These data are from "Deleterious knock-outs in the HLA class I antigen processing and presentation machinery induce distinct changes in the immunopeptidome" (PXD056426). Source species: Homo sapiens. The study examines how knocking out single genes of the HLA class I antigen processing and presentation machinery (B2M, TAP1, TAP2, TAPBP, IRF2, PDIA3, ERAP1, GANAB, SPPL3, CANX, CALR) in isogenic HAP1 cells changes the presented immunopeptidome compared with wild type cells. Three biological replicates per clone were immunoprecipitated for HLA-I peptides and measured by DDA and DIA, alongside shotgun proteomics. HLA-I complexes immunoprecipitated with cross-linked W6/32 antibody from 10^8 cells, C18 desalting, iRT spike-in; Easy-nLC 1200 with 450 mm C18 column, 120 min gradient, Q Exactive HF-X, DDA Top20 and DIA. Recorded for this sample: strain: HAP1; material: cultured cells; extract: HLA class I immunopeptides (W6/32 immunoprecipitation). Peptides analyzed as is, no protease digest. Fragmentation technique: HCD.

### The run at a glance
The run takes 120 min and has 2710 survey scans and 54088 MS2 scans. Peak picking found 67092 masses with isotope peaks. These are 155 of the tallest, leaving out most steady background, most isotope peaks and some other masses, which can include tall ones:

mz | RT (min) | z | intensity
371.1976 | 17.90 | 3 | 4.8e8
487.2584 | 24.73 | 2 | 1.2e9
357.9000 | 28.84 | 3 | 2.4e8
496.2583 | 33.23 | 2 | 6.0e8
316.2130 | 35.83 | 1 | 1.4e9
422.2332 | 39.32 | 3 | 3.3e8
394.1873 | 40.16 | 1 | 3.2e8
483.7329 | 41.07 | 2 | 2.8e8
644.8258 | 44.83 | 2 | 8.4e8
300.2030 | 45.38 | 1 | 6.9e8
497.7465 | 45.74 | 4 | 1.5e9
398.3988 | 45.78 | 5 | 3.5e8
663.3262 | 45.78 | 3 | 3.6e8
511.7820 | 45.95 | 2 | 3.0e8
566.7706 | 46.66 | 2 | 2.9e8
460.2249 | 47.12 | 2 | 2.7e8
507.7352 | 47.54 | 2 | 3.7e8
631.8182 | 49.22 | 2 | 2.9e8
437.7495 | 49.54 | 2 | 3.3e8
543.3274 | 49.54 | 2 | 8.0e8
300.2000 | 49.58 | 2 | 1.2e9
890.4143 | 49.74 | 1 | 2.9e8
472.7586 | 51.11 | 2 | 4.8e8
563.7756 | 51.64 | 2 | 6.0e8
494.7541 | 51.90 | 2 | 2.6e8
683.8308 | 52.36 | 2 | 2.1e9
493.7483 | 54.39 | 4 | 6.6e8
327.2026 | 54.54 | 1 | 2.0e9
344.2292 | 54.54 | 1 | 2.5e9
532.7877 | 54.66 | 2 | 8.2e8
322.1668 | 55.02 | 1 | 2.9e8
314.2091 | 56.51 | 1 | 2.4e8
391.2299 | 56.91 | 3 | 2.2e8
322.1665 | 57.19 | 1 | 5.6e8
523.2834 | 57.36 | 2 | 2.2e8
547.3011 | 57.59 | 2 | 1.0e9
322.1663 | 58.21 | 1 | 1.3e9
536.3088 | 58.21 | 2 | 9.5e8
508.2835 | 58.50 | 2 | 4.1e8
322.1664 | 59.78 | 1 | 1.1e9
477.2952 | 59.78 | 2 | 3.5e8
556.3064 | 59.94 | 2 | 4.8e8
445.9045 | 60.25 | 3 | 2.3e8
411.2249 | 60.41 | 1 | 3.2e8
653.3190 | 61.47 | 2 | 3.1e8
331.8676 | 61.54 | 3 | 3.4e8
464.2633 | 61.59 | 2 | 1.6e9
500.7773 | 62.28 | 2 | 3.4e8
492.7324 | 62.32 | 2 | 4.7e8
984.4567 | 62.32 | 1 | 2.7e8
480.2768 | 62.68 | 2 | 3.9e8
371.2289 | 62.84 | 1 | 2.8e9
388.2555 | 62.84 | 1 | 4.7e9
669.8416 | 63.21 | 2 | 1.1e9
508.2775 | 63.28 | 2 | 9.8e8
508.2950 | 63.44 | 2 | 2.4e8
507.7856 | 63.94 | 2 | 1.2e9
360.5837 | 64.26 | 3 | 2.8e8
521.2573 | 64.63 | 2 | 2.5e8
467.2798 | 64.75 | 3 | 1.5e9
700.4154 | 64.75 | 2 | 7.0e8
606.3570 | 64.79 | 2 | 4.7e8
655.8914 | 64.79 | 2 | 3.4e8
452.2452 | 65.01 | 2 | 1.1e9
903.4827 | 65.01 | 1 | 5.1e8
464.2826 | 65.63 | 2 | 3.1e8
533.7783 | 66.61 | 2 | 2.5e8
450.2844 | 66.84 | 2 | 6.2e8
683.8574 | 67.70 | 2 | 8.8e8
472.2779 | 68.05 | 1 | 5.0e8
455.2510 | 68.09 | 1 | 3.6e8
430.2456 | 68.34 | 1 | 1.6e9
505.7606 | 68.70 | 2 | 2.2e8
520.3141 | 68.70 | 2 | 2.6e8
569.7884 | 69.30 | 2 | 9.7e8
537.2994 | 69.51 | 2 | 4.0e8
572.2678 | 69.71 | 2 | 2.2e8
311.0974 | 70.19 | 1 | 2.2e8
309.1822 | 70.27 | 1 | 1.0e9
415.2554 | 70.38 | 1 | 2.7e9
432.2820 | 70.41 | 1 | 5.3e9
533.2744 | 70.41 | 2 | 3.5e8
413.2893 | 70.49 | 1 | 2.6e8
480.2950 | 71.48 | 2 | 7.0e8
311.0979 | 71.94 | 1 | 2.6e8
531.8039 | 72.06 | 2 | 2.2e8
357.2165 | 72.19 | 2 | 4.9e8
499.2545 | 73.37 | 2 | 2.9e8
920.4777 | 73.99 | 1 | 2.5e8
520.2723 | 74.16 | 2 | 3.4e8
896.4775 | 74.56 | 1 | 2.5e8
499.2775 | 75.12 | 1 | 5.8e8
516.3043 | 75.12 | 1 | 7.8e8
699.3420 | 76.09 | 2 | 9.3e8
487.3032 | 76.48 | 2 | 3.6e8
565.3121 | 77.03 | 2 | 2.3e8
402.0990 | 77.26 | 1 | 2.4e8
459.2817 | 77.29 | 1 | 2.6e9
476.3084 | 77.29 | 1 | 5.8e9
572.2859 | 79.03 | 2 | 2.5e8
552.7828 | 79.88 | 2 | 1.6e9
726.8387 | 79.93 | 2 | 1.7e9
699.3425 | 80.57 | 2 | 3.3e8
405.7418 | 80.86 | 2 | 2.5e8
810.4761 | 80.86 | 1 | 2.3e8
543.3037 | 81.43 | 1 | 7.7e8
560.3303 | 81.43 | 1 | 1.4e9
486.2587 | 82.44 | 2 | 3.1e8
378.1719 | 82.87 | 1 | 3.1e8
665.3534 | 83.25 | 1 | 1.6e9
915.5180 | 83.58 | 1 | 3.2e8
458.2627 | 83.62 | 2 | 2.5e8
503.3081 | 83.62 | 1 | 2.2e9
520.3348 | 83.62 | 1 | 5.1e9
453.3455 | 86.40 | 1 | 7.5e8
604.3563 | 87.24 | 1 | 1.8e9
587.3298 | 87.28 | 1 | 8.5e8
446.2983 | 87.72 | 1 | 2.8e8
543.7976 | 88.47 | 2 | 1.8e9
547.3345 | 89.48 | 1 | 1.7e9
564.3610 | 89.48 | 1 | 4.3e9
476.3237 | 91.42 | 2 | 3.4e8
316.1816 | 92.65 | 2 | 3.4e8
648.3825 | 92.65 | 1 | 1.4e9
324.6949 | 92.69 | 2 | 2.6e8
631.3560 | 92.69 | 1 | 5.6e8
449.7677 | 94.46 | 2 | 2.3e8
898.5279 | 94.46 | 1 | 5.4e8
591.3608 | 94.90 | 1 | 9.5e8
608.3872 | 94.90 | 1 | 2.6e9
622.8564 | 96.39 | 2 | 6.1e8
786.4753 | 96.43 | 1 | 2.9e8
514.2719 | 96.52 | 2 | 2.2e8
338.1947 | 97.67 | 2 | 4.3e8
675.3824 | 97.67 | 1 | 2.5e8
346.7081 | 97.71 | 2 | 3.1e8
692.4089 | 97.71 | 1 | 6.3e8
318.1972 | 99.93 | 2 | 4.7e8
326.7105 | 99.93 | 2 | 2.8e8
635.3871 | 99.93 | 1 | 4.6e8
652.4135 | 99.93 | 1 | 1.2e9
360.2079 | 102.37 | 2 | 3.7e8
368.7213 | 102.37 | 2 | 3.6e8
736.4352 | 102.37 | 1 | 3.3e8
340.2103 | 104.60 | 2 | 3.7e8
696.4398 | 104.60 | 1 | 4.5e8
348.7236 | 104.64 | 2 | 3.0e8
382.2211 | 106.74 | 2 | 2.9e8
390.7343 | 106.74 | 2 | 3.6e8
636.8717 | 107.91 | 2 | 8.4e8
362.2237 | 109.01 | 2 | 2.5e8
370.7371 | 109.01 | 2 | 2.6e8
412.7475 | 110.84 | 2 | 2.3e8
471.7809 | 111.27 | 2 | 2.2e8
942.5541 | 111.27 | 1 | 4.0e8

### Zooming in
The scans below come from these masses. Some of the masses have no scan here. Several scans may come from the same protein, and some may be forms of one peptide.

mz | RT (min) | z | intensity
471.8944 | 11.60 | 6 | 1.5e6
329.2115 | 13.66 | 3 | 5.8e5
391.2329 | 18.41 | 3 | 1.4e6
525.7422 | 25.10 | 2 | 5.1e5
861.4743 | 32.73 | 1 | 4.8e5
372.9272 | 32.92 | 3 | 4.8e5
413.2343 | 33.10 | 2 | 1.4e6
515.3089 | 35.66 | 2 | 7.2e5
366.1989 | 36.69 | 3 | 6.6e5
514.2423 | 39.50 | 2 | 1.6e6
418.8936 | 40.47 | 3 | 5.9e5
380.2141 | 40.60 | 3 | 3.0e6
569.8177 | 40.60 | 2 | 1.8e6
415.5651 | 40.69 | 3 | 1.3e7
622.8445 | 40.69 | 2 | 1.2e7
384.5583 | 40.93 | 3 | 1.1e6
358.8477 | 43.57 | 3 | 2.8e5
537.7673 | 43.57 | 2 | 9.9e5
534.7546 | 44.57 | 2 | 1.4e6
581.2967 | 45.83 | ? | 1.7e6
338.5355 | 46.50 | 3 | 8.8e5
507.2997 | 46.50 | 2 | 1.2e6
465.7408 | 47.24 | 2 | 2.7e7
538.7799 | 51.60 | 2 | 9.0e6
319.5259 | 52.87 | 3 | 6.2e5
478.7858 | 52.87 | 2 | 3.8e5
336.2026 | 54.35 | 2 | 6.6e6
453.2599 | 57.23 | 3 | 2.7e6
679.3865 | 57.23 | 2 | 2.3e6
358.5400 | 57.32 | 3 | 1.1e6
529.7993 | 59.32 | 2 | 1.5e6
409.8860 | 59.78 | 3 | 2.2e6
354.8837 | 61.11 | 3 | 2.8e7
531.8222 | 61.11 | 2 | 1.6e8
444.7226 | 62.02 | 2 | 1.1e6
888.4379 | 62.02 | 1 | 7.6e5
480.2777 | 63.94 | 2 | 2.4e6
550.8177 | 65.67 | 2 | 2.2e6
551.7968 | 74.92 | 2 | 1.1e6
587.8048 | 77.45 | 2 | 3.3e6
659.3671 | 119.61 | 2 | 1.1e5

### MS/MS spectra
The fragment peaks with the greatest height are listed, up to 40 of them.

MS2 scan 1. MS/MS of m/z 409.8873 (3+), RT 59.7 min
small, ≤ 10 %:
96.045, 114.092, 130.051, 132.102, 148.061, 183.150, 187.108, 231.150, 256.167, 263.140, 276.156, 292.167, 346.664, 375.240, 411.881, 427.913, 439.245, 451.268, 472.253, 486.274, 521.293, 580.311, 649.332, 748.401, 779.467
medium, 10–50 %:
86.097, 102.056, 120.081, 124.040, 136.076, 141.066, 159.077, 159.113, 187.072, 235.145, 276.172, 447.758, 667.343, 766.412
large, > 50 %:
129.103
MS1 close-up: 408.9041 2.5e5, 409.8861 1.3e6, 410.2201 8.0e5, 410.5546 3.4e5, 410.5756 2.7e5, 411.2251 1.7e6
Annotation: {"a_2": 159.077, "y_6": 766.412, "internal VS-CO": 159.113, "y_5": 667.343, "immonium Y": 136.076, "immonium F": 120.081, "immonium L/I": 86.097, "b_2": 187.072, "immonium E": 102.056, "internal FK": 276.172, "y_7++": 447.758, "y_3": 451.268, "y_4": 580.311, "y_8++": 521.293, "internal FKV": 375.240, "y_1": 132.102, "internal VS": 187.108, "y_7-NH3++": 439.245, "y_5-H2O": 649.332, "y_1-H2O": 114.092, "y_6-H2O": 748.401, "internal VSER": 472.253}
First choice: GEFKVSERYL
Chance of being right: 99%
Other candidates: none close
From: Branched-chain-amino-acid aminotransferase, cytosolic (BCAT1, P54687)

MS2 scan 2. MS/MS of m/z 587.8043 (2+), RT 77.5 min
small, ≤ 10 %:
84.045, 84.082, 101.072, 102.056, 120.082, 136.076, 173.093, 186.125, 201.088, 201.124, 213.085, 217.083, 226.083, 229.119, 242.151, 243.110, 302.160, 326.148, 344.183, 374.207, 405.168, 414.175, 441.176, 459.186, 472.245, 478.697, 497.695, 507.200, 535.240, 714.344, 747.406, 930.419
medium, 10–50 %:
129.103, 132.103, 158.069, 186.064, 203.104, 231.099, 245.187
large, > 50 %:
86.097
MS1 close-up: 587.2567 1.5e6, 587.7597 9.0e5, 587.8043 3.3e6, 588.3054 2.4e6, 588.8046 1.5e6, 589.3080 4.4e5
Annotation: {"immonium L/I": 86.097, "y_1": 132.103, "b_2": 231.099, "y_2": 245.187, "a_2": 203.104, "internal QN": 243.110, "internal DL-CO": 201.124, "b_3": 344.183, "internal TD": 217.083, "immonium E-H2O": 84.045, "internal IQ": 242.151, "immonium E": 102.056, "internal DL": 229.119, "immonium Q": 101.072, "internal NQTD": 459.186, "b_4": 472.245, "b_2-H2O": 213.085, "b_8": 930.419, "b_6": 714.344}
First choice: TEIQNQTDLL
Chance of being right: 99%
Other candidates: none close
From: Isoleucine--tRNA ligase, cytoplasmic (IARS1, P41252)

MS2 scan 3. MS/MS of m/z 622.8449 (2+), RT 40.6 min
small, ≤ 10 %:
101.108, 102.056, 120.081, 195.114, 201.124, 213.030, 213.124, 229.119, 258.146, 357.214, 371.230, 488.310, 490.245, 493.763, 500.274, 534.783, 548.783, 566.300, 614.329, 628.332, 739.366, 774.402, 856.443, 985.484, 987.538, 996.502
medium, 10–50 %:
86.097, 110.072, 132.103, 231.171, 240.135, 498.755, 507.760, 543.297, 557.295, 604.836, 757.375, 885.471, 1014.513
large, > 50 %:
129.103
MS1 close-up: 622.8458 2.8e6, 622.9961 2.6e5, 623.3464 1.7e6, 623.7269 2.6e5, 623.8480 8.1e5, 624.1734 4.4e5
Annotation: {"b_9++": 557.295, "b_8++": 507.760, "b_2-H2O": 240.135, "y_2": 231.171, "b_6": 757.375, "y_1": 132.103, "b_8-H2O++": 498.755, "b_7": 885.471, "immonium L/I": 86.097, "b_8": 1014.513, "b_2": 258.146, "precursor-NH3++": 614.329, "internal EV-CO": 201.124, "b_3": 371.230, "b_9-NH3++": 548.783, "immonium E": 102.056, "y_7-H2O": 856.443, "b_8-H2O": 996.502, "a_1": 101.108, "b_4": 500.274, "internal EV": 229.119, "y_8": 987.538, "b_5": 628.332, "y_4": 488.310, "b_6-H2O": 739.366, "internal KEV": 357.214}
First choice: KELEQEKEVL
Chance of being right: 99%
Other candidates: none close
From: Suppressor APC domain-containing protein 2 (SAPCD2, Q86UD0)

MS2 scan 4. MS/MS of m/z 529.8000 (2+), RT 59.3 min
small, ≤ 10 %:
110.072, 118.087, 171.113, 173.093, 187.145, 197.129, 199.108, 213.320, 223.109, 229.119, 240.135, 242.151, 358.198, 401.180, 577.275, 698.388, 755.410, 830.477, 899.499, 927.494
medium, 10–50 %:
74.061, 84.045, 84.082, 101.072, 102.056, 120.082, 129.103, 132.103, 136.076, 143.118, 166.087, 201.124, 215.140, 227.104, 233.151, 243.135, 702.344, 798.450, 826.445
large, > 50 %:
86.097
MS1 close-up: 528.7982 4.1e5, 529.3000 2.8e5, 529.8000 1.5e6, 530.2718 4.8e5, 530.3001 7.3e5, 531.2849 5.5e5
Annotation: {"immonium L/I": 86.097, "y_1": 132.103, "immonium T": 74.061, "y_2": 233.151, "b_8": 826.445, "a_2": 201.124, "a_8": 798.450, "y_2-H2O": 215.140, "immonium E": 102.056, "immonium E-H2O": 84.045, "internal LAG": 242.151, "b_7": 755.410, "b_2": 229.119, "b_9": 927.494, "b_6": 698.388, "y_8": 830.477, "a_9": 899.499, "internal AT": 173.093}
First choice: VEERLAGATL
Chance of being right: 99%
Other candidates: none close
From: ADP-ribosylation factor-like protein 2 (ARL2, P36404)

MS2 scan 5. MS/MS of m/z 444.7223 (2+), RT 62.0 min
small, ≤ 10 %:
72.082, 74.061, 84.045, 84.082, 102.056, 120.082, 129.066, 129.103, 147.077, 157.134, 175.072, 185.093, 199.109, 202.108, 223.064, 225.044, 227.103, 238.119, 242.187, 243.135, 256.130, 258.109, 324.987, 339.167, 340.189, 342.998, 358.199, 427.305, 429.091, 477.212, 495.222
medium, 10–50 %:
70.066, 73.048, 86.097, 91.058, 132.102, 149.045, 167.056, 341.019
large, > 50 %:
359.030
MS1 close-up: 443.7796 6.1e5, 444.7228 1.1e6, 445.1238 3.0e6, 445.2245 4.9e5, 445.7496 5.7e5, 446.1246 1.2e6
Annotation: {"immonium L/I": 86.097, "immonium P": 70.066, "y_1": 132.102, "y_3": 358.199, "immonium T": 74.061, "immonium E": 102.056, "y_2-H2O": 243.135, "b_3-H2O": 258.109, "internal PSA-H2O": 238.119, "a_2": 147.077, "internal PSA": 256.130, "b_2": 175.072, "y_3-H2O": 340.189, "immonium E-H2O": 84.045}
First choice: SSTPSAPEL
Chance of being right: 85%
Other candidates: none close
From: Phosphorylase b kinase regulatory subunit beta (PHKB, Q93100)

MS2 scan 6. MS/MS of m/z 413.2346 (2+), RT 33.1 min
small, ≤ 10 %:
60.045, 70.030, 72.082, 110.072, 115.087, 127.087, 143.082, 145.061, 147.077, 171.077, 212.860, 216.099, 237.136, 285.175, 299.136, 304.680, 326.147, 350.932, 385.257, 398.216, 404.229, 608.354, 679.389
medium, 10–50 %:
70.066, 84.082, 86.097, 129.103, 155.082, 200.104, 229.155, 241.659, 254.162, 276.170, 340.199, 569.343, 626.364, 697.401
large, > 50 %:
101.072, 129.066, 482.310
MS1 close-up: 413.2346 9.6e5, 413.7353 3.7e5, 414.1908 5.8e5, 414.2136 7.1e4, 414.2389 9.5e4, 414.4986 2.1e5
Annotation: {"b_2": 129.066, "a_2": 101.072, "y_4": 482.310, "y_6": 626.364, "y_7": 697.401, "y_5-H2O++": 276.170, "b_3": 200.104, "y_5": 569.343, "y_4++": 241.659, "immonium P": 70.066, "immonium L/I": 86.097, "internal PR": 254.162, "y_7-H2O++": 340.199, "y_2": 229.155, "internal AGS": 216.099, "y_6-H2O++": 304.680, "internal AA": 143.082, "internal AA-CO": 115.087, "y_5++": 285.175, "immonium S": 60.045, "internal GS": 145.061, "precursor-H2O++": 404.229, "y_6-H2O": 608.354, "internal GSPR": 398.216, "y_7-H2O": 679.389, "b_5-H2O": 326.147, "y_3": 385.257}
First choice: GAAGSPRPL
Chance of being right: 99%
Other candidates: none close
From: Suppressor APC domain-containing protein 2 (SAPCD2, Q86UD0)

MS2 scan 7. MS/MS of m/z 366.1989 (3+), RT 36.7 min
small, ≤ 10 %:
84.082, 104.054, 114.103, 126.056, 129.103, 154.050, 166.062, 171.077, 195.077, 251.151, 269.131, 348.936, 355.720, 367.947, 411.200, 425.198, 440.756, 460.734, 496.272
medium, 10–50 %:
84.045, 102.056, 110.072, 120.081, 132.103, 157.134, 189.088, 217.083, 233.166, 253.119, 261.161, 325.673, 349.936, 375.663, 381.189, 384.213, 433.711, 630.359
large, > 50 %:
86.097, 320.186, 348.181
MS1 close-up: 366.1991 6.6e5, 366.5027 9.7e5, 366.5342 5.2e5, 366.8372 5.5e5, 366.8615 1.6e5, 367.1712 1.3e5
Annotation: {"immonium L/I": 86.097, "immonium E-H2O": 84.045, "y_6++": 384.213, "y_1": 132.103, "a_2": 189.088, "immonium H": 110.072, "b_7++": 433.711, "immonium E": 102.056, "y_5": 630.359, "b_2": 217.083, "b_7-NH3++": 425.198, "y_7++": 440.756, "y_8-H2O++": 496.272}
First choice: SELHQRDVL
Chance of being right: 99%
Other candidates: none close
From: Tubulin-specific chaperone C (TBCC, Q15814)

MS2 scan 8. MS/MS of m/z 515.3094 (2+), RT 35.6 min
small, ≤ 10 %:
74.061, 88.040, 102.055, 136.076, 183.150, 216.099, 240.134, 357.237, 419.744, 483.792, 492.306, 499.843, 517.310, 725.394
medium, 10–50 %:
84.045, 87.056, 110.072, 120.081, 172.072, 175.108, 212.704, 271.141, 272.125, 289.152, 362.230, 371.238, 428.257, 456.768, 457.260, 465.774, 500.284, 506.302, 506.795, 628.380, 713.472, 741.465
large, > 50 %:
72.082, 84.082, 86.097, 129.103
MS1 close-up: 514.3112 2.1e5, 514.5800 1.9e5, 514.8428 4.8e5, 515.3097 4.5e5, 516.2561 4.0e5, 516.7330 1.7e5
Annotation: {"immonium K-NH3": 84.082, "immonium L/I": 86.097, "immonium V": 72.082, "precursor-NH3++": 506.795, "b_6-H2O++": 362.230, "b_5": 628.380, "b_4": 500.284, "b_6": 741.465, "y_2": 175.108, "immonium E-H2O": 84.045, "precursor-H2O++": 506.302, "internal NG": 172.072, "b_7++": 428.257, "b_3": 371.238, "a_6": 713.472, "y_3-NH3": 272.125, "y_3-H2O": 271.141, "y_3": 289.152, "immonium N": 87.056, "b_8++": 456.768, "b_7-NH3++": 419.744, "immonium T": 74.061, "immonium E": 102.055}
First choice: RTIEKINGV
Chance of being right: 95%
Other candidates: none close
From: Semaphorin-5B (SEMA5B, Q9P283)

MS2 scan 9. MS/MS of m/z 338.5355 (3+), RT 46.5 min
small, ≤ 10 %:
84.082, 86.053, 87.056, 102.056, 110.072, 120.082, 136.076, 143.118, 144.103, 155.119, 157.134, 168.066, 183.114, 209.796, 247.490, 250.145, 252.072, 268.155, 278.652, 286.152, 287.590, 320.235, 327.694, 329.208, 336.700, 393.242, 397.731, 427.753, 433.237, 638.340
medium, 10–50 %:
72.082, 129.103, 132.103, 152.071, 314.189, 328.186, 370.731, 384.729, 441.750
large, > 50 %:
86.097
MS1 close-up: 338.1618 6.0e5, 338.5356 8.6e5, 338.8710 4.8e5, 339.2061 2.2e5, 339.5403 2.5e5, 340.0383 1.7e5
Annotation: {"immonium L/I": 86.097, "b_6++": 328.186, "b_8++": 441.750, "y_1": 132.103, "b_7++": 384.729, "immonium V": 72.082, "immonium N": 87.056, "b_5++": 278.652, "b_4++": 250.145, "b_2": 286.152, "b_8-NH3++": 433.237, "b_6-NH3": 638.340, "immonium E": 102.056}
First choice: RERGGVINL
Chance of being right: 99%
Other candidates: none close
From: tRNA (adenine(58)-N(1))-methyltransferase non-catalytic subunit TRM6 (TRMT6, Q9UJA5)

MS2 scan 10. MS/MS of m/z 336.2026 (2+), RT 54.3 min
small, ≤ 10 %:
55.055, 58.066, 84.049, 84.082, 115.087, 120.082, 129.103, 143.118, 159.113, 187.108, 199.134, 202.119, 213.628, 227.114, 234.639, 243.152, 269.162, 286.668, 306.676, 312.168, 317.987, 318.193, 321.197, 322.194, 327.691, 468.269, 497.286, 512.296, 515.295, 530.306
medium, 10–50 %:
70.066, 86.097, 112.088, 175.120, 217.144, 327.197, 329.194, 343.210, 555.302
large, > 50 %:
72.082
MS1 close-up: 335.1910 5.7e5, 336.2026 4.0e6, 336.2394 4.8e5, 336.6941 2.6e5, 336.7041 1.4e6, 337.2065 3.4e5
Annotation: -
First choice: no confident match

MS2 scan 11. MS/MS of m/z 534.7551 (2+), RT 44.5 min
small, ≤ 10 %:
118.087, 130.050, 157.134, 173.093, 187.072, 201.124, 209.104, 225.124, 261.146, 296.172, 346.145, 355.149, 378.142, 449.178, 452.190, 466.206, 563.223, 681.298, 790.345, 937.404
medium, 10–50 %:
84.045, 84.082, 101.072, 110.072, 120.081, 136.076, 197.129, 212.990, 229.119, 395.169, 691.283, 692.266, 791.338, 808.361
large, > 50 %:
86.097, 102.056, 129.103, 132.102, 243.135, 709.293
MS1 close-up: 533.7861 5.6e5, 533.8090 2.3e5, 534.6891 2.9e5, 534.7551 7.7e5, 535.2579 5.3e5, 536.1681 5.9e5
Annotation: {"immonium L/I": 86.097, "immonium E": 102.056, "y_2-H2O": 243.135, "y_1": 132.102, "b_7": 709.293, "immonium E-H2O": 84.045, "immonium H": 110.072, "b_7-NH3": 692.266, "b_8": 808.361, "internal EV": 229.119, "b_7-H2O": 691.283, "b_3": 395.169, "b_8-NH3": 791.338, "a_1": 101.072, "b_7-H2O++": 346.145, "b_8-H2O": 790.345, "b_9": 937.404, "internal EV-CO": 201.124, "b_7++": 355.149, "internal HA": 209.104, "y_2": 261.146, "b_4": 466.206, "b_6-NH3": 563.223, "b_4-NH3": 449.178, "b_3-NH3": 378.142, "a_7": 681.298, "internal GE": 187.072}
First choice: QEHAGGEVEL
Chance of being right: 99%
Other candidates: none close
From: Zinc finger protein 579 (ZNF579, Q8NAF0)

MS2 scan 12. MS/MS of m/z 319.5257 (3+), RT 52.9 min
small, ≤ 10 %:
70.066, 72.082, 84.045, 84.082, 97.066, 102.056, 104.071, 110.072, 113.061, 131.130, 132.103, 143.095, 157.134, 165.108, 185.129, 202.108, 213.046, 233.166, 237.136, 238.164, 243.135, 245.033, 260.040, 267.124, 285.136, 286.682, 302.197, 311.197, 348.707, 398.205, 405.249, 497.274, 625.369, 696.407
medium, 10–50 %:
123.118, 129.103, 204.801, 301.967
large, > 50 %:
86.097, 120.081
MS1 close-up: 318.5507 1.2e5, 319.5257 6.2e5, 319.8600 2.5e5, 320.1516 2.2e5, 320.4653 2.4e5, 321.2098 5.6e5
Annotation: {"immonium F": 120.081, "immonium L/I": 86.097, "a_2": 233.166, "internal LA-CO": 157.134, "y_3": 398.205, "immonium E": 102.056, "y_1": 132.103, "y_2-H2O": 243.135, "immonium V": 72.082, "internal VH": 237.136, "y_4": 497.274, "y_5": 625.369, "immonium K-NH3": 84.082, "internal LA": 185.129, "immonium H": 110.072, "y_7++": 405.249, "immonium E-H2O": 84.045}
First choice: FLAKVHEL
Chance of being right: 99%
Other candidates: none close
From: Intermediate filament family orphan 2 (IFFO2, Q5TF58) (or a close relative)

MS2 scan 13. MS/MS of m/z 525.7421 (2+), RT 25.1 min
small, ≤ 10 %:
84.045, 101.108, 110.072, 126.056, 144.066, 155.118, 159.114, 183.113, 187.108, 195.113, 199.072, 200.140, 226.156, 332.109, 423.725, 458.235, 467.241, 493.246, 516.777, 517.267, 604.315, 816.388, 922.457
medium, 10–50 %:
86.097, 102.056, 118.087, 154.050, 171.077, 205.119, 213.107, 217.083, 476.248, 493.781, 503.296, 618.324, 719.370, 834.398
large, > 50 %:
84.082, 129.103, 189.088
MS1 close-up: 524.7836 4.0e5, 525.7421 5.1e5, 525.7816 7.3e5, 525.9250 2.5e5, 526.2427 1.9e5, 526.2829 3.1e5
Annotation: {"a_2": 189.088, "b_2": 217.083, "y_7": 834.398, "immonium L/I": 86.097, "y_6": 719.370, "y_4": 503.296, "y_5": 618.324, "immonium E": 102.056, "immonium E-H2O": 84.045, "b_3": 332.109, "y_7-H2O": 816.388, "b_2-H2O": 199.072}
First choice: SEDTDSQRL
Chance of being right: 99%
Other candidates: none close
From: Transcription factor E2F1 (E2F1, Q01094)

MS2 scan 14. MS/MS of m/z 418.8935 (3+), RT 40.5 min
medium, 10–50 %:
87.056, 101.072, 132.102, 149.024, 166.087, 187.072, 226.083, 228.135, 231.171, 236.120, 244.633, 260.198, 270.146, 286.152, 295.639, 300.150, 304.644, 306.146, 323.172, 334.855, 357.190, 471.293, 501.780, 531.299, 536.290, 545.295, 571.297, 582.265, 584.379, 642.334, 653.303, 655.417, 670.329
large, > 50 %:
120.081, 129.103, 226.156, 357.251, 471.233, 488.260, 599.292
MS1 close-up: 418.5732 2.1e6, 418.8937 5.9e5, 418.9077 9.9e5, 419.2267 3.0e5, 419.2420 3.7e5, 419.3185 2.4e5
Annotation: {"immonium F": 120.081, "b_8++": 501.780, "b_2": 286.152, "y_1": 166.087, "b_9-H2O++": 536.290, "b_9++": 545.295}
First choice: REFKARVDSF
Chance of being right: 90%
Other candidates: none close
From: Arginine-glutamic acid dipeptide repeats protein (RERE, Q9P2R6)
Further peaks fit a co-eluting peptide: REANQAINPKL/3 at m/z 418.57, with y_1 132.102, y_2 260.198, b_3 357.190, y_3 357.251, b_4 471.233, y_4 471.293, y_5 584.379, b_5 599.292, y_6 655.417, b_6 670.329

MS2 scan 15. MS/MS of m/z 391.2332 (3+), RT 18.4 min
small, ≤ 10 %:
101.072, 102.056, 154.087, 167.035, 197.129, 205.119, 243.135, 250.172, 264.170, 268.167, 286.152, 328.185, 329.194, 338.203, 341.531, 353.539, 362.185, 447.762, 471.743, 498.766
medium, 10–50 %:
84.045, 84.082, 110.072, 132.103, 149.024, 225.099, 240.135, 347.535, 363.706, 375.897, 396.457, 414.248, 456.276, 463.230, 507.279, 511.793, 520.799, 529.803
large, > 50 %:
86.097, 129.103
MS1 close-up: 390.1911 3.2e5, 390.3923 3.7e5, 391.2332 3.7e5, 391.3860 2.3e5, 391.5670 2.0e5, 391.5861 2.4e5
Annotation: {"immonium L/I": 86.097, "immonium K-NH3": 84.082, "y_1": 132.103, "b_7++": 456.276, "immonium E-H2O": 84.045, "b_8++": 520.799, "b_8-H2O++": 511.793, "b_3": 414.248, "immonium E": 102.056, "b_7-NH3++": 447.762, "y_2-H2O": 243.135, "immonium Q": 101.072, "b_4++": 264.170, "b_2": 286.152}
First choice: REKLQQKEL
Chance of being right: 99%
Other candidates: none close
From: Hyaluronan mediated motility receptor (HMMR, O75330)

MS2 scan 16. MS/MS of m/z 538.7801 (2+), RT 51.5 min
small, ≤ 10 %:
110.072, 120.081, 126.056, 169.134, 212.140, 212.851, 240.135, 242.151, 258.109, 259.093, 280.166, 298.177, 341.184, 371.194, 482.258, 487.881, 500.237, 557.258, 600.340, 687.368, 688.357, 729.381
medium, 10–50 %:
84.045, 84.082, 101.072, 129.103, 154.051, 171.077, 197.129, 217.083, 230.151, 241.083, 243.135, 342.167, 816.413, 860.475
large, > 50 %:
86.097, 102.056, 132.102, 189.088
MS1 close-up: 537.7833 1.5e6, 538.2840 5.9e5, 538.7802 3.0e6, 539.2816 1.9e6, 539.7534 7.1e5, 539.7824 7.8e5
Annotation: {"immonium L/I": 86.097, "y_1": 132.102, "a_2": 189.088, "immonium E": 102.056, "y_2-H2O": 243.135, "b_2": 217.083, "immonium K-NH3": 84.082, "immonium E-H2O": 84.045, "immonium Q": 101.072, "y_7": 860.475, "internal EE-H2O": 241.083, "b_7": 816.413, "internal TK": 230.151, "internal LQE": 371.194, "internal QE": 258.109, "internal LQ": 242.151, "b_6": 687.368, "y_4-H2O": 500.237, "internal EE": 259.093, "internal TK-H2O": 212.140}
First choice: SETKLQEEL
Chance of being right: 85%
Other candidates: TDITGAKEEL (confidence 10%)
More than one sequence is compatible with the scan.
From: Hyaluronan mediated motility receptor (HMMR, O75330)

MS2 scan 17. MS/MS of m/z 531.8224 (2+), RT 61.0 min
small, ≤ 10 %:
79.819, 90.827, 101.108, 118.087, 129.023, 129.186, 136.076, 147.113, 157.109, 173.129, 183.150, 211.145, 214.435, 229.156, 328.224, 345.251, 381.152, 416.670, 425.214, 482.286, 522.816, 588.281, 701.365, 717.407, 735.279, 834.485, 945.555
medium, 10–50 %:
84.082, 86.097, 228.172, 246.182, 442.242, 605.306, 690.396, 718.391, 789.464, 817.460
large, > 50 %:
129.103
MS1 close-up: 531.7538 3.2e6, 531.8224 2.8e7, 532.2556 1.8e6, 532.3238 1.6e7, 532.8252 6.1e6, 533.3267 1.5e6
Annotation: {"b_6": 718.391, "b_7": 817.460, "y_2": 246.182, "b_5": 605.306, "a_7": 789.464, "immonium L/I": 86.097, "immonium K-NH3": 84.082, "b_4": 442.242, "y_2-H2O": 228.172, "a_6": 690.396, "y_2-NH3": 229.156, "y_3": 345.251, "immonium Y": 136.076, "precursor-H2O++": 522.816, "y_1": 118.087, "b_6-NH3": 701.365, "immonium K": 101.108, "b_5-NH3": 588.281, "b_4-NH3": 425.214, "y_3-NH3": 328.224, "b_8": 945.555}
First choice: RVADYIVKV
Chance of being right: 99%
Other candidates: none close
From: Sodium/bile acid cotransporter 4 (SLC10A4, Q96EP9)

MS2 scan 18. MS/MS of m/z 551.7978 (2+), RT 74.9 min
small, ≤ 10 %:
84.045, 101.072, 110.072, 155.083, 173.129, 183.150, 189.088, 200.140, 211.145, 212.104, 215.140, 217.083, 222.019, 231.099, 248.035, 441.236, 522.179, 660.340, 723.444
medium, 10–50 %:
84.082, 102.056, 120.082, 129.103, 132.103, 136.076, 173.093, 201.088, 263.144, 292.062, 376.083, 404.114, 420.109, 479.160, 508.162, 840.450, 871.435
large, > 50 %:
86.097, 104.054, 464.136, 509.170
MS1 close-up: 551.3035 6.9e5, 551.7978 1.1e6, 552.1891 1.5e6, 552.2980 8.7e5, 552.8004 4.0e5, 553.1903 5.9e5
Annotation: {"immonium L/I": 86.097, "immonium M": 104.054, "y_1": 132.103, "immonium K-NH3": 84.082, "y_2": 263.144, "a_2": 173.093, "immonium E": 102.056, "b_2": 201.088, "b_8": 840.450, "internal PITE": 441.236, "immonium E-H2O": 84.045}
First choice: AEAKPITEML
Chance of being right: 90%
Other candidates: none close
From: Transcription factor BTF3 homolog 4 (BTF3L4, Q96K17)

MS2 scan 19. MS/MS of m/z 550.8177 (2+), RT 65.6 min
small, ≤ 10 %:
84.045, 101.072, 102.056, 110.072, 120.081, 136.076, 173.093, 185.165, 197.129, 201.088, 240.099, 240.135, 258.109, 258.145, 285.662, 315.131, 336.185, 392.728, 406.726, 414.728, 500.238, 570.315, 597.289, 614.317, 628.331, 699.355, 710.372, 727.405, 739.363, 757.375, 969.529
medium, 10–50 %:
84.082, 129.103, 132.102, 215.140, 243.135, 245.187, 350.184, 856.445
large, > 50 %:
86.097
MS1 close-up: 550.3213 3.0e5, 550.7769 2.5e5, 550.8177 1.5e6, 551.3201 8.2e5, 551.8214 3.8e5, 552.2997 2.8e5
Annotation: {"immonium L/I": 86.097, "y_1": 132.102, "a_2": 215.140, "b_2": 243.135, "b_7": 856.445, "y_2": 245.187, "immonium K-NH3": 84.082, "immonium E": 102.056, "b_6": 757.375, "immonium Q": 101.072, "immonium E-H2O": 84.045, "internal EQ": 258.109, "internal EQ-H2O": 240.099, "b_6-H2O": 739.363, "internal EK-H2O": 240.135, "b_4": 500.238, "b_5": 628.331, "b_8": 969.529, "internal EK": 258.145}
First choice: LEQEKEVLL
Chance of being right: 99%
Other candidates: none close
From: Suppressor APC domain-containing protein 2 (SAPCD2, Q86UD0)

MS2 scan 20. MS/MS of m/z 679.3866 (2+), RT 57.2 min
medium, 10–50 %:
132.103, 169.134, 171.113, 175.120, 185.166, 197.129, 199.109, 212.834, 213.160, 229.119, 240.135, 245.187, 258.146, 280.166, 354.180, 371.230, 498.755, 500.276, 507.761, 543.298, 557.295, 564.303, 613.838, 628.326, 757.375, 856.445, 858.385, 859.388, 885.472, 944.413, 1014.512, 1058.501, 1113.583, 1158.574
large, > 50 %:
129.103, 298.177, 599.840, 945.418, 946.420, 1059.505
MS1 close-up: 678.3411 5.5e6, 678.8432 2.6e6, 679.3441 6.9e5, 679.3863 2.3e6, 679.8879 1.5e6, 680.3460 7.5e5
Compared with scan 3, the neutral mass is about 113.08 Da heavier. Shared peaks include scan 3's b_3, b_4, b_6, b_7, b_8, b_8++, b_9++ and y_1.
Annotation: {"y_2": 245.187, "b_9++": 557.295, "b_2-H2O": 240.135, "b_10++": 613.838, "b_8++": 507.761, "b_6": 757.375, "b_9": 1113.583, "b_2": 258.146, "b_8-H2O++": 498.755, "b_3": 371.230, "b_7": 885.472, "b_4": 500.276, "b_8": 1014.512, "y_1": 132.103}
First choice: KELEQEKEVLL
Chance of being right: 99%
Other candidates: none close
From: Suppressor APC domain-containing protein 2 (SAPCD2, Q86UD0)

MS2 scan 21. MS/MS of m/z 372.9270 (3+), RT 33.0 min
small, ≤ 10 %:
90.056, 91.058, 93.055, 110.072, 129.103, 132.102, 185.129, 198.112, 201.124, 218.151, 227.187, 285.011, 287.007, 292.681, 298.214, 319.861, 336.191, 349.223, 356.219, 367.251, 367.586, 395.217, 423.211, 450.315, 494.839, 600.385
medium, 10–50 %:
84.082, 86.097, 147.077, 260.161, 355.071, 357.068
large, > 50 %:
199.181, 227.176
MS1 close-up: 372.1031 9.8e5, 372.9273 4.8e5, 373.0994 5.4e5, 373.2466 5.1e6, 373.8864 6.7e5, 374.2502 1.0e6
Annotation: -
First choice: not identified

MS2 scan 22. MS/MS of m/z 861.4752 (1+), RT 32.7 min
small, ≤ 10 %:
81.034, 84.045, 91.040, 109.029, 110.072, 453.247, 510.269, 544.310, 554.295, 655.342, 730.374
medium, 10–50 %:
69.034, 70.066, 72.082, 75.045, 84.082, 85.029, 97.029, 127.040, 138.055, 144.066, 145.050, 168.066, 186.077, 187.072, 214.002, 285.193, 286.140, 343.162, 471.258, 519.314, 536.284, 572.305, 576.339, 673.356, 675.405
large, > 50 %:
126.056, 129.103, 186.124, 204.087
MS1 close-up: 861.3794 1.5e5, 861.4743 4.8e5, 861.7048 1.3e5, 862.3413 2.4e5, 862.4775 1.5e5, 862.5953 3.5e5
Annotation: {"b_6": 572.305, "immonium K-NH3": 84.082, "internal VGK": 285.193, "b_5": 471.258, "y_6": 576.339, "b_3": 286.140, "b_2": 187.072, "immonium V": 72.082, "y_7": 675.405, "b_4": 343.162, "b_7": 673.356, "y_5": 519.314, "b_7-H2O": 655.342, "b_8": 730.374, "immonium E-H2O": 84.045, "a_6": 544.310, "b_6-H2O": 554.295, "b_5-H2O": 453.247}
First choice: GEVGKTTGI
Chance of being right: 99%
Other candidates: none close
From: ATP-citrate synthase (ACLY, P53396)

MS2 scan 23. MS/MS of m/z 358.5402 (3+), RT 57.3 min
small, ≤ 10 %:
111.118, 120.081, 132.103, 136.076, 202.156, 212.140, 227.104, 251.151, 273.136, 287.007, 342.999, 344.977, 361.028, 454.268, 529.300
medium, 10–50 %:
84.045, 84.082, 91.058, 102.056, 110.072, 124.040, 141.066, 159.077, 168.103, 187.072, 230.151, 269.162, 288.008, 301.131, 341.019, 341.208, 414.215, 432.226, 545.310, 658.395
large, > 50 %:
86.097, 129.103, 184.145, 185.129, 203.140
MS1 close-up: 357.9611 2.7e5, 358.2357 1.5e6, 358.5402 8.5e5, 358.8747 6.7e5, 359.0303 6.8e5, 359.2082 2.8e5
Annotation: {"immonium L/I": 86.097, "immonium H": 110.072, "a_2": 159.077, "y_2": 269.162, "immonium K-NH3": 84.082, "y_3": 432.226, "immonium E": 102.056, "b_2": 187.072, "immonium E-H2O": 84.045, "y_4": 545.310, "y_5": 658.395, "y_3-H2O": 414.215, "y_2-H2O": 251.151, "y_1": 132.103, "immonium Y": 136.076, "b_5": 529.300}
First choice: GETKIIYHL
Chance of being right: 98%
Other candidates: none close
From: Segment polarity protein dishevelled homolog DVL-3 (DVL3, Q92997)

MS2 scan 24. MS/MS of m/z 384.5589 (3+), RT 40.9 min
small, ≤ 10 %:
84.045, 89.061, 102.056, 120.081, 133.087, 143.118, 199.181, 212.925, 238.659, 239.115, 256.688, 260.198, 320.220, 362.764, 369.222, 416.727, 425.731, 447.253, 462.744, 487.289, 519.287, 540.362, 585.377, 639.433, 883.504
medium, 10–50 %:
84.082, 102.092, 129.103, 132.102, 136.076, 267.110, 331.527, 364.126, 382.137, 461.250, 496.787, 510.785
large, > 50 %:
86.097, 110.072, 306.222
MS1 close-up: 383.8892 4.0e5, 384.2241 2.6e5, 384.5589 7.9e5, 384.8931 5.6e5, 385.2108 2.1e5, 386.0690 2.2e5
Annotation: {"immonium L/I": 86.097, "immonium H": 110.072, "y_1": 132.102, "b_3": 382.137, "b_8++": 461.250, "immonium K-NH3": 84.082, "b_9++": 510.785, "b_3-H2O": 364.126, "b_2": 267.110, "b_7-H2O++": 416.727, "immonium E": 102.056, "b_7++": 425.731, "a_2": 239.115, "immonium E-H2O": 84.045}
First choice: HEDLRKAAVL
Chance of being right: 99%
Other candidates: none close
From: ADP-ribosylation factor-like protein 5B (ARL5B, Q96KC2)

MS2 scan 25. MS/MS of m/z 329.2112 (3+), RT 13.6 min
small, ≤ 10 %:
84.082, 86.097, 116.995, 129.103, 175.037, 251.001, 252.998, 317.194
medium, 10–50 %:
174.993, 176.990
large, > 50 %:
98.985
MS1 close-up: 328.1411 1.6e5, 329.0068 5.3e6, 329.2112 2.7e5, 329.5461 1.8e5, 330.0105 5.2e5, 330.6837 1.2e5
Annotation: {"immonium K-NH3": 84.082, "y_3": 317.194, "immonium L/I": 86.097}
First choice: KVAKEIARA
Chance of being right: 60%
Other candidates: none close
From: Protein CutA (CUTA, O60888), if the peptide is right

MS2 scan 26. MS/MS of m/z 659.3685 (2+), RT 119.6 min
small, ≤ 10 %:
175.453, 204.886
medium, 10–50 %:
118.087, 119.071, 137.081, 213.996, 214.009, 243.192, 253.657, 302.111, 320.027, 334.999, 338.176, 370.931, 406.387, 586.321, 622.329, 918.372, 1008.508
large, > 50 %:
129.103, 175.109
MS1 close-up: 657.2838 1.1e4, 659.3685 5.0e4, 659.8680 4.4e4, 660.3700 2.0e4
Annotation: -
First choice: unknown

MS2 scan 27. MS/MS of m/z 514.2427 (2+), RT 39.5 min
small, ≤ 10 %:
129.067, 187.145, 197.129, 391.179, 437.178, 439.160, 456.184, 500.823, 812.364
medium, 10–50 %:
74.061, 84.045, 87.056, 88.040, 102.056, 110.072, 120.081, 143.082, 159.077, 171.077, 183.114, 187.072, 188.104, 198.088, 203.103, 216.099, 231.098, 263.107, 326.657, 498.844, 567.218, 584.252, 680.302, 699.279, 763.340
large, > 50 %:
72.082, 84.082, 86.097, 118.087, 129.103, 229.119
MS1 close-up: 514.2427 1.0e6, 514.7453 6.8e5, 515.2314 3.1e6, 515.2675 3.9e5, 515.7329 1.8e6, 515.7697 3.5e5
Annotation: {"immonium V": 72.082, "y_1": 118.087, "immonium L/I": 86.097, "y_2-H2O": 229.119, "immonium H": 110.072, "immonium E": 102.056, "b_5": 567.218, "internal TE": 231.098, "b_6": 680.302, "immonium E-H2O": 84.045, "immonium T": 74.061, "b_7-H2O": 763.340, "internal TE-CO": 203.103, "immonium D": 88.040, "b_2": 187.072, "a_2": 159.077, "b_4": 439.160, "b_7++": 391.179}
First choice: GEDHQITEV
Chance of being right: 99%
Other candidates: none close
From: Branched-chain-amino-acid aminotransferase, cytosolic (BCAT1, P54687)

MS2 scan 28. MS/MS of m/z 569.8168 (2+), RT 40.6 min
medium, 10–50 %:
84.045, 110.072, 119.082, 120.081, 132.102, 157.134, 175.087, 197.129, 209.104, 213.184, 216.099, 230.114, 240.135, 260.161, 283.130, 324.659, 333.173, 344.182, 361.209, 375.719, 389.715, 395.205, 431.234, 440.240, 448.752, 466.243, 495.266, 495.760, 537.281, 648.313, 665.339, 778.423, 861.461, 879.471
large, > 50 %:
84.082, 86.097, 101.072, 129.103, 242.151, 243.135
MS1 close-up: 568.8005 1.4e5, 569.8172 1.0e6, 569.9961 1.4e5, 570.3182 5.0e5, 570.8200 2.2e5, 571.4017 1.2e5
Annotation: {"immonium L/I": 86.097, "immonium K-NH3": 84.082, "y_2-H2O": 242.151, "y_2-NH3": 243.135, "immonium Q": 101.072, "internal TQ": 230.114, "immonium H": 110.072, "b_7": 778.423, "immonium E-H2O": 84.045, "b_6": 665.339, "b_8-H2O++": 431.234, "y_2": 260.161, "b_7++": 389.715, "b_8": 879.471, "y_1": 132.102, "b_8-H2O": 861.461, "b_6++": 333.173, "b_8++": 440.240, "y_3-NH3": 344.182, "b_5": 537.281, "b_3": 395.205, "b_6-NH3++": 324.659, "b_2-H2O": 240.135, "y_3": 361.209, "b_4": 466.243, "b_6-NH3": 648.313, "b_9-H2O++": 495.266, "b_9-NH3++": 495.760, "internal HA": 209.104}
First choice: KEHAAQLTQL
Chance of being right: 99%
Other candidates: none close
From: Homeobox protein ARX (ARX, Q96QS3)

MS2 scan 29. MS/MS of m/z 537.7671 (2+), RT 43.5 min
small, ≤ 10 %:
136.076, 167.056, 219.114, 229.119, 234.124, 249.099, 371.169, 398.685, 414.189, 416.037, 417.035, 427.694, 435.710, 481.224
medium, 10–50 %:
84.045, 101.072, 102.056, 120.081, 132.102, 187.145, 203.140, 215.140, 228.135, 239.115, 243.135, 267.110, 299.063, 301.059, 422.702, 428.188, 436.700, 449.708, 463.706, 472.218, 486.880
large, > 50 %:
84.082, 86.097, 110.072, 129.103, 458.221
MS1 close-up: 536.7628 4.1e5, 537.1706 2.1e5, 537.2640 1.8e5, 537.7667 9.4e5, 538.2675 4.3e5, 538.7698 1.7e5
Annotation: {"immonium H": 110.072, "immonium L/I": 86.097, "immonium K-NH3": 84.082, "immonium F": 120.081, "b_2": 267.110, "y_1": 132.102, "b_8++": 472.218, "b_8-NH3++": 463.706, "immonium E-H2O": 84.045, "a_2": 239.115, "b_7-NH3++": 428.188, "immonium E": 102.056, "y_2": 203.140, "b_7++": 436.700, "internal FA": 219.114, "b_2-H2O": 249.099, "b_7-H2O++": 427.694}
First choice: HESKENFAL
Chance of being right: 90%
Other candidates: none close
From: Hyaluronan mediated motility receptor (HMMR, O75330)

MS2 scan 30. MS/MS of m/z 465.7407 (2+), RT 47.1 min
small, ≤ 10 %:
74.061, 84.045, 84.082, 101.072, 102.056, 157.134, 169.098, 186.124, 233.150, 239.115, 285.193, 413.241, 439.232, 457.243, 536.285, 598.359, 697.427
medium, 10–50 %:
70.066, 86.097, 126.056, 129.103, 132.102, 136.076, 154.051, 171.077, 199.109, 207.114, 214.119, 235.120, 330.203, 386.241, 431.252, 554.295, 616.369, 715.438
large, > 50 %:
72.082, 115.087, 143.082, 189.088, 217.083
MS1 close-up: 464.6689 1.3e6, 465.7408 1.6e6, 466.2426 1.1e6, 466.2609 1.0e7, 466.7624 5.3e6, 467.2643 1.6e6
Annotation: {"a_2": 115.087, "b_2": 143.082, "immonium L/I": 86.097, "y_1": 132.102, "y_5": 554.295, "immonium Y": 136.076, "immonium P": 70.066, "b_3": 214.119, "y_5-H2O": 536.285, "a_3": 186.124, "y_4": 457.243, "immonium T": 74.061, "y_4-H2O": 439.232}
First choice: AAAYPHTSL
Chance of being right: 99%
Other candidates: none close
From: Arginine-glutamic acid dipeptide repeats protein (RERE, Q9P2R6)
Further peaks fit a co-eluting peptide: SEVGKTPTL/2 at m/z 466.26, with b_2 217.083, y_2 233.150, y_3 330.203, y_4 431.252, y_6 616.369, y_7 715.438

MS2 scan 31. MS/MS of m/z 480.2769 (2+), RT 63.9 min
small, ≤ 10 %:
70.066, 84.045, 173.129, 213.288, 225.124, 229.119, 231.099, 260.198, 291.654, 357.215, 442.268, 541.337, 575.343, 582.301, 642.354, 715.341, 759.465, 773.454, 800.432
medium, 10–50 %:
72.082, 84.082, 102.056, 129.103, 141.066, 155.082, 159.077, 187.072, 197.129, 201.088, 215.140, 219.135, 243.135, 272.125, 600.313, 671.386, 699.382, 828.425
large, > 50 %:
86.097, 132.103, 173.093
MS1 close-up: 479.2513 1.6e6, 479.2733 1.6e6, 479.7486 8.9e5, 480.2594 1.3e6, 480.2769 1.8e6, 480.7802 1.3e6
Annotation: {"immonium L/I": 86.097, "y_1": 132.103, "a_2": 173.093, "b_2": 201.088, "immonium E": 102.056, "immonium V": 72.082, "y_2": 219.135, "immonium K-NH3": 84.082, "b_3": 272.125, "immonium E-H2O": 84.045, "internal EALK": 442.268, "y_7": 759.465, "y_5": 575.343, "b_6": 642.354, "internal KEV": 357.215, "internal EV": 229.119}
First choice: AEALKEVSL
Chance of being right: 99%
Other candidates: none close
From: Protein SHQ1 homolog (SHQ1, Q6PI26)

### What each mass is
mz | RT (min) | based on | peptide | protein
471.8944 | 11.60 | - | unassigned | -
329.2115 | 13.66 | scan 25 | KVAKEIARA (uncertain) | CUTA, if the peptide is right
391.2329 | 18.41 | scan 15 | REKLQQKEL | HMMR
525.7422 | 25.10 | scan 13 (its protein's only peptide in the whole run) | SEDTDSQRL | E2F1 (rests on one peptide)
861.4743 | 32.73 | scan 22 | GEVGKTTGI | ACLY
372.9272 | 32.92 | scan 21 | unassigned | -
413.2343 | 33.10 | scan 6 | GAAGSPRPL | SAPCD2
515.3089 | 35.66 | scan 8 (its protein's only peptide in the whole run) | RTIEKINGV | SEMA5B (rests on one peptide)
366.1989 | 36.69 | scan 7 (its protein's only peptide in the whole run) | SELHQRDVL | TBCC (rests on one peptide)
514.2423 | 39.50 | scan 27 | GEDHQITEV | BCAT1
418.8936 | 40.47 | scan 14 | REFKARVDSF | RERE
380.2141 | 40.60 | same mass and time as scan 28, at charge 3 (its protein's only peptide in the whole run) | KEHAAQLTQL | ARX (rests on one peptide)
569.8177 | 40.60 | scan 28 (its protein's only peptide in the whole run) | KEHAAQLTQL | ARX (rests on one peptide)
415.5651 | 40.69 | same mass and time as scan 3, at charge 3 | KELEQEKEVL | SAPCD2
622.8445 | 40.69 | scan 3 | KELEQEKEVL | SAPCD2
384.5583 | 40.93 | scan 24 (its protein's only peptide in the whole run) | HEDLRKAAVL | ARL5B (rests on one peptide)
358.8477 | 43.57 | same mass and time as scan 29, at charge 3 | HESKENFAL | HMMR
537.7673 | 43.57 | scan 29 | HESKENFAL | HMMR
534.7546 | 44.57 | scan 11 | QEHAGGEVEL | ZNF579
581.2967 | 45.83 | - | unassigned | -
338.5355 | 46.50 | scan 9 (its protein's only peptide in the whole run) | RERGGVINL | TRMT6 (rests on one peptide)
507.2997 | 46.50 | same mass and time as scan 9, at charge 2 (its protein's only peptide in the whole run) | RERGGVINL | TRMT6 (rests on one peptide)
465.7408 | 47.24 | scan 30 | AAAYPHTSL | RERE
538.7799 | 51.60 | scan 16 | SETKLQEEL | HMMR
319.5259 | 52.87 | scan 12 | FLAKVHEL | IFFO2 (or a close relative)
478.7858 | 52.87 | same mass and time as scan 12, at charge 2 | FLAKVHEL | IFFO2 (or a close relative)
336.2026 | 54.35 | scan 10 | unassigned | -
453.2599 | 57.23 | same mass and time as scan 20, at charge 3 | KELEQEKEVLL | SAPCD2
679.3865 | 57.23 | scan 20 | KELEQEKEVLL | SAPCD2
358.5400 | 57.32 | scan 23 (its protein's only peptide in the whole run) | GETKIIYHL | DVL3 (rests on one peptide)
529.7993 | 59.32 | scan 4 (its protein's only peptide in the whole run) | VEERLAGATL | ARL2 (rests on one peptide)
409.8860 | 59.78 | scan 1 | GEFKVSERYL | BCAT1
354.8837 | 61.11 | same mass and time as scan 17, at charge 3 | RVADYIVKV | SLC10A4
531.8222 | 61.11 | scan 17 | RVADYIVKV | SLC10A4
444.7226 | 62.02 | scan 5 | SSTPSAPEL | PHKB
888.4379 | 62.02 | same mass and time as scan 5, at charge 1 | SSTPSAPEL | PHKB
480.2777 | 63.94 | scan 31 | AEALKEVSL | SHQ1
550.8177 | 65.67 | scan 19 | LEQEKEVLL | SAPCD2
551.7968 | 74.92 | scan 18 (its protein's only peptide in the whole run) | AEAKPITEML | BTF3L4 (rests on one peptide)
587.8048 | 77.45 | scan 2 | TEIQNQTDLL | IARS1
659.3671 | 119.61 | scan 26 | unassigned | -

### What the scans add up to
- Scans 1 and 27: 2 peptides of Branched-chain-amino-acid aminotransferase, cytosolic (BCAT1, P54687). These scans cover residues 250-258 and 302-311 of its 386 residues.
- Scans 3, 6, 19 and 20: 4 peptides of Suppressor APC domain-containing protein 2 (SAPCD2, Q86UD0). These scans cover residues 233-243 and 280-288 of its 394 residues.
- Scans 14 and 30: 2 peptides of Arginine-glutamic acid dipeptide repeats protein (RERE, Q9P2R6). These scans cover residues 257-266 and 890-898 of its 1566 residues.
- Scans 15, 16 and 29: 3 peptides of Hyaluronan mediated motility receptor (HMMR, O75330). These scans cover residues 332-340, 668-676 and 693-701 of its 724 residues.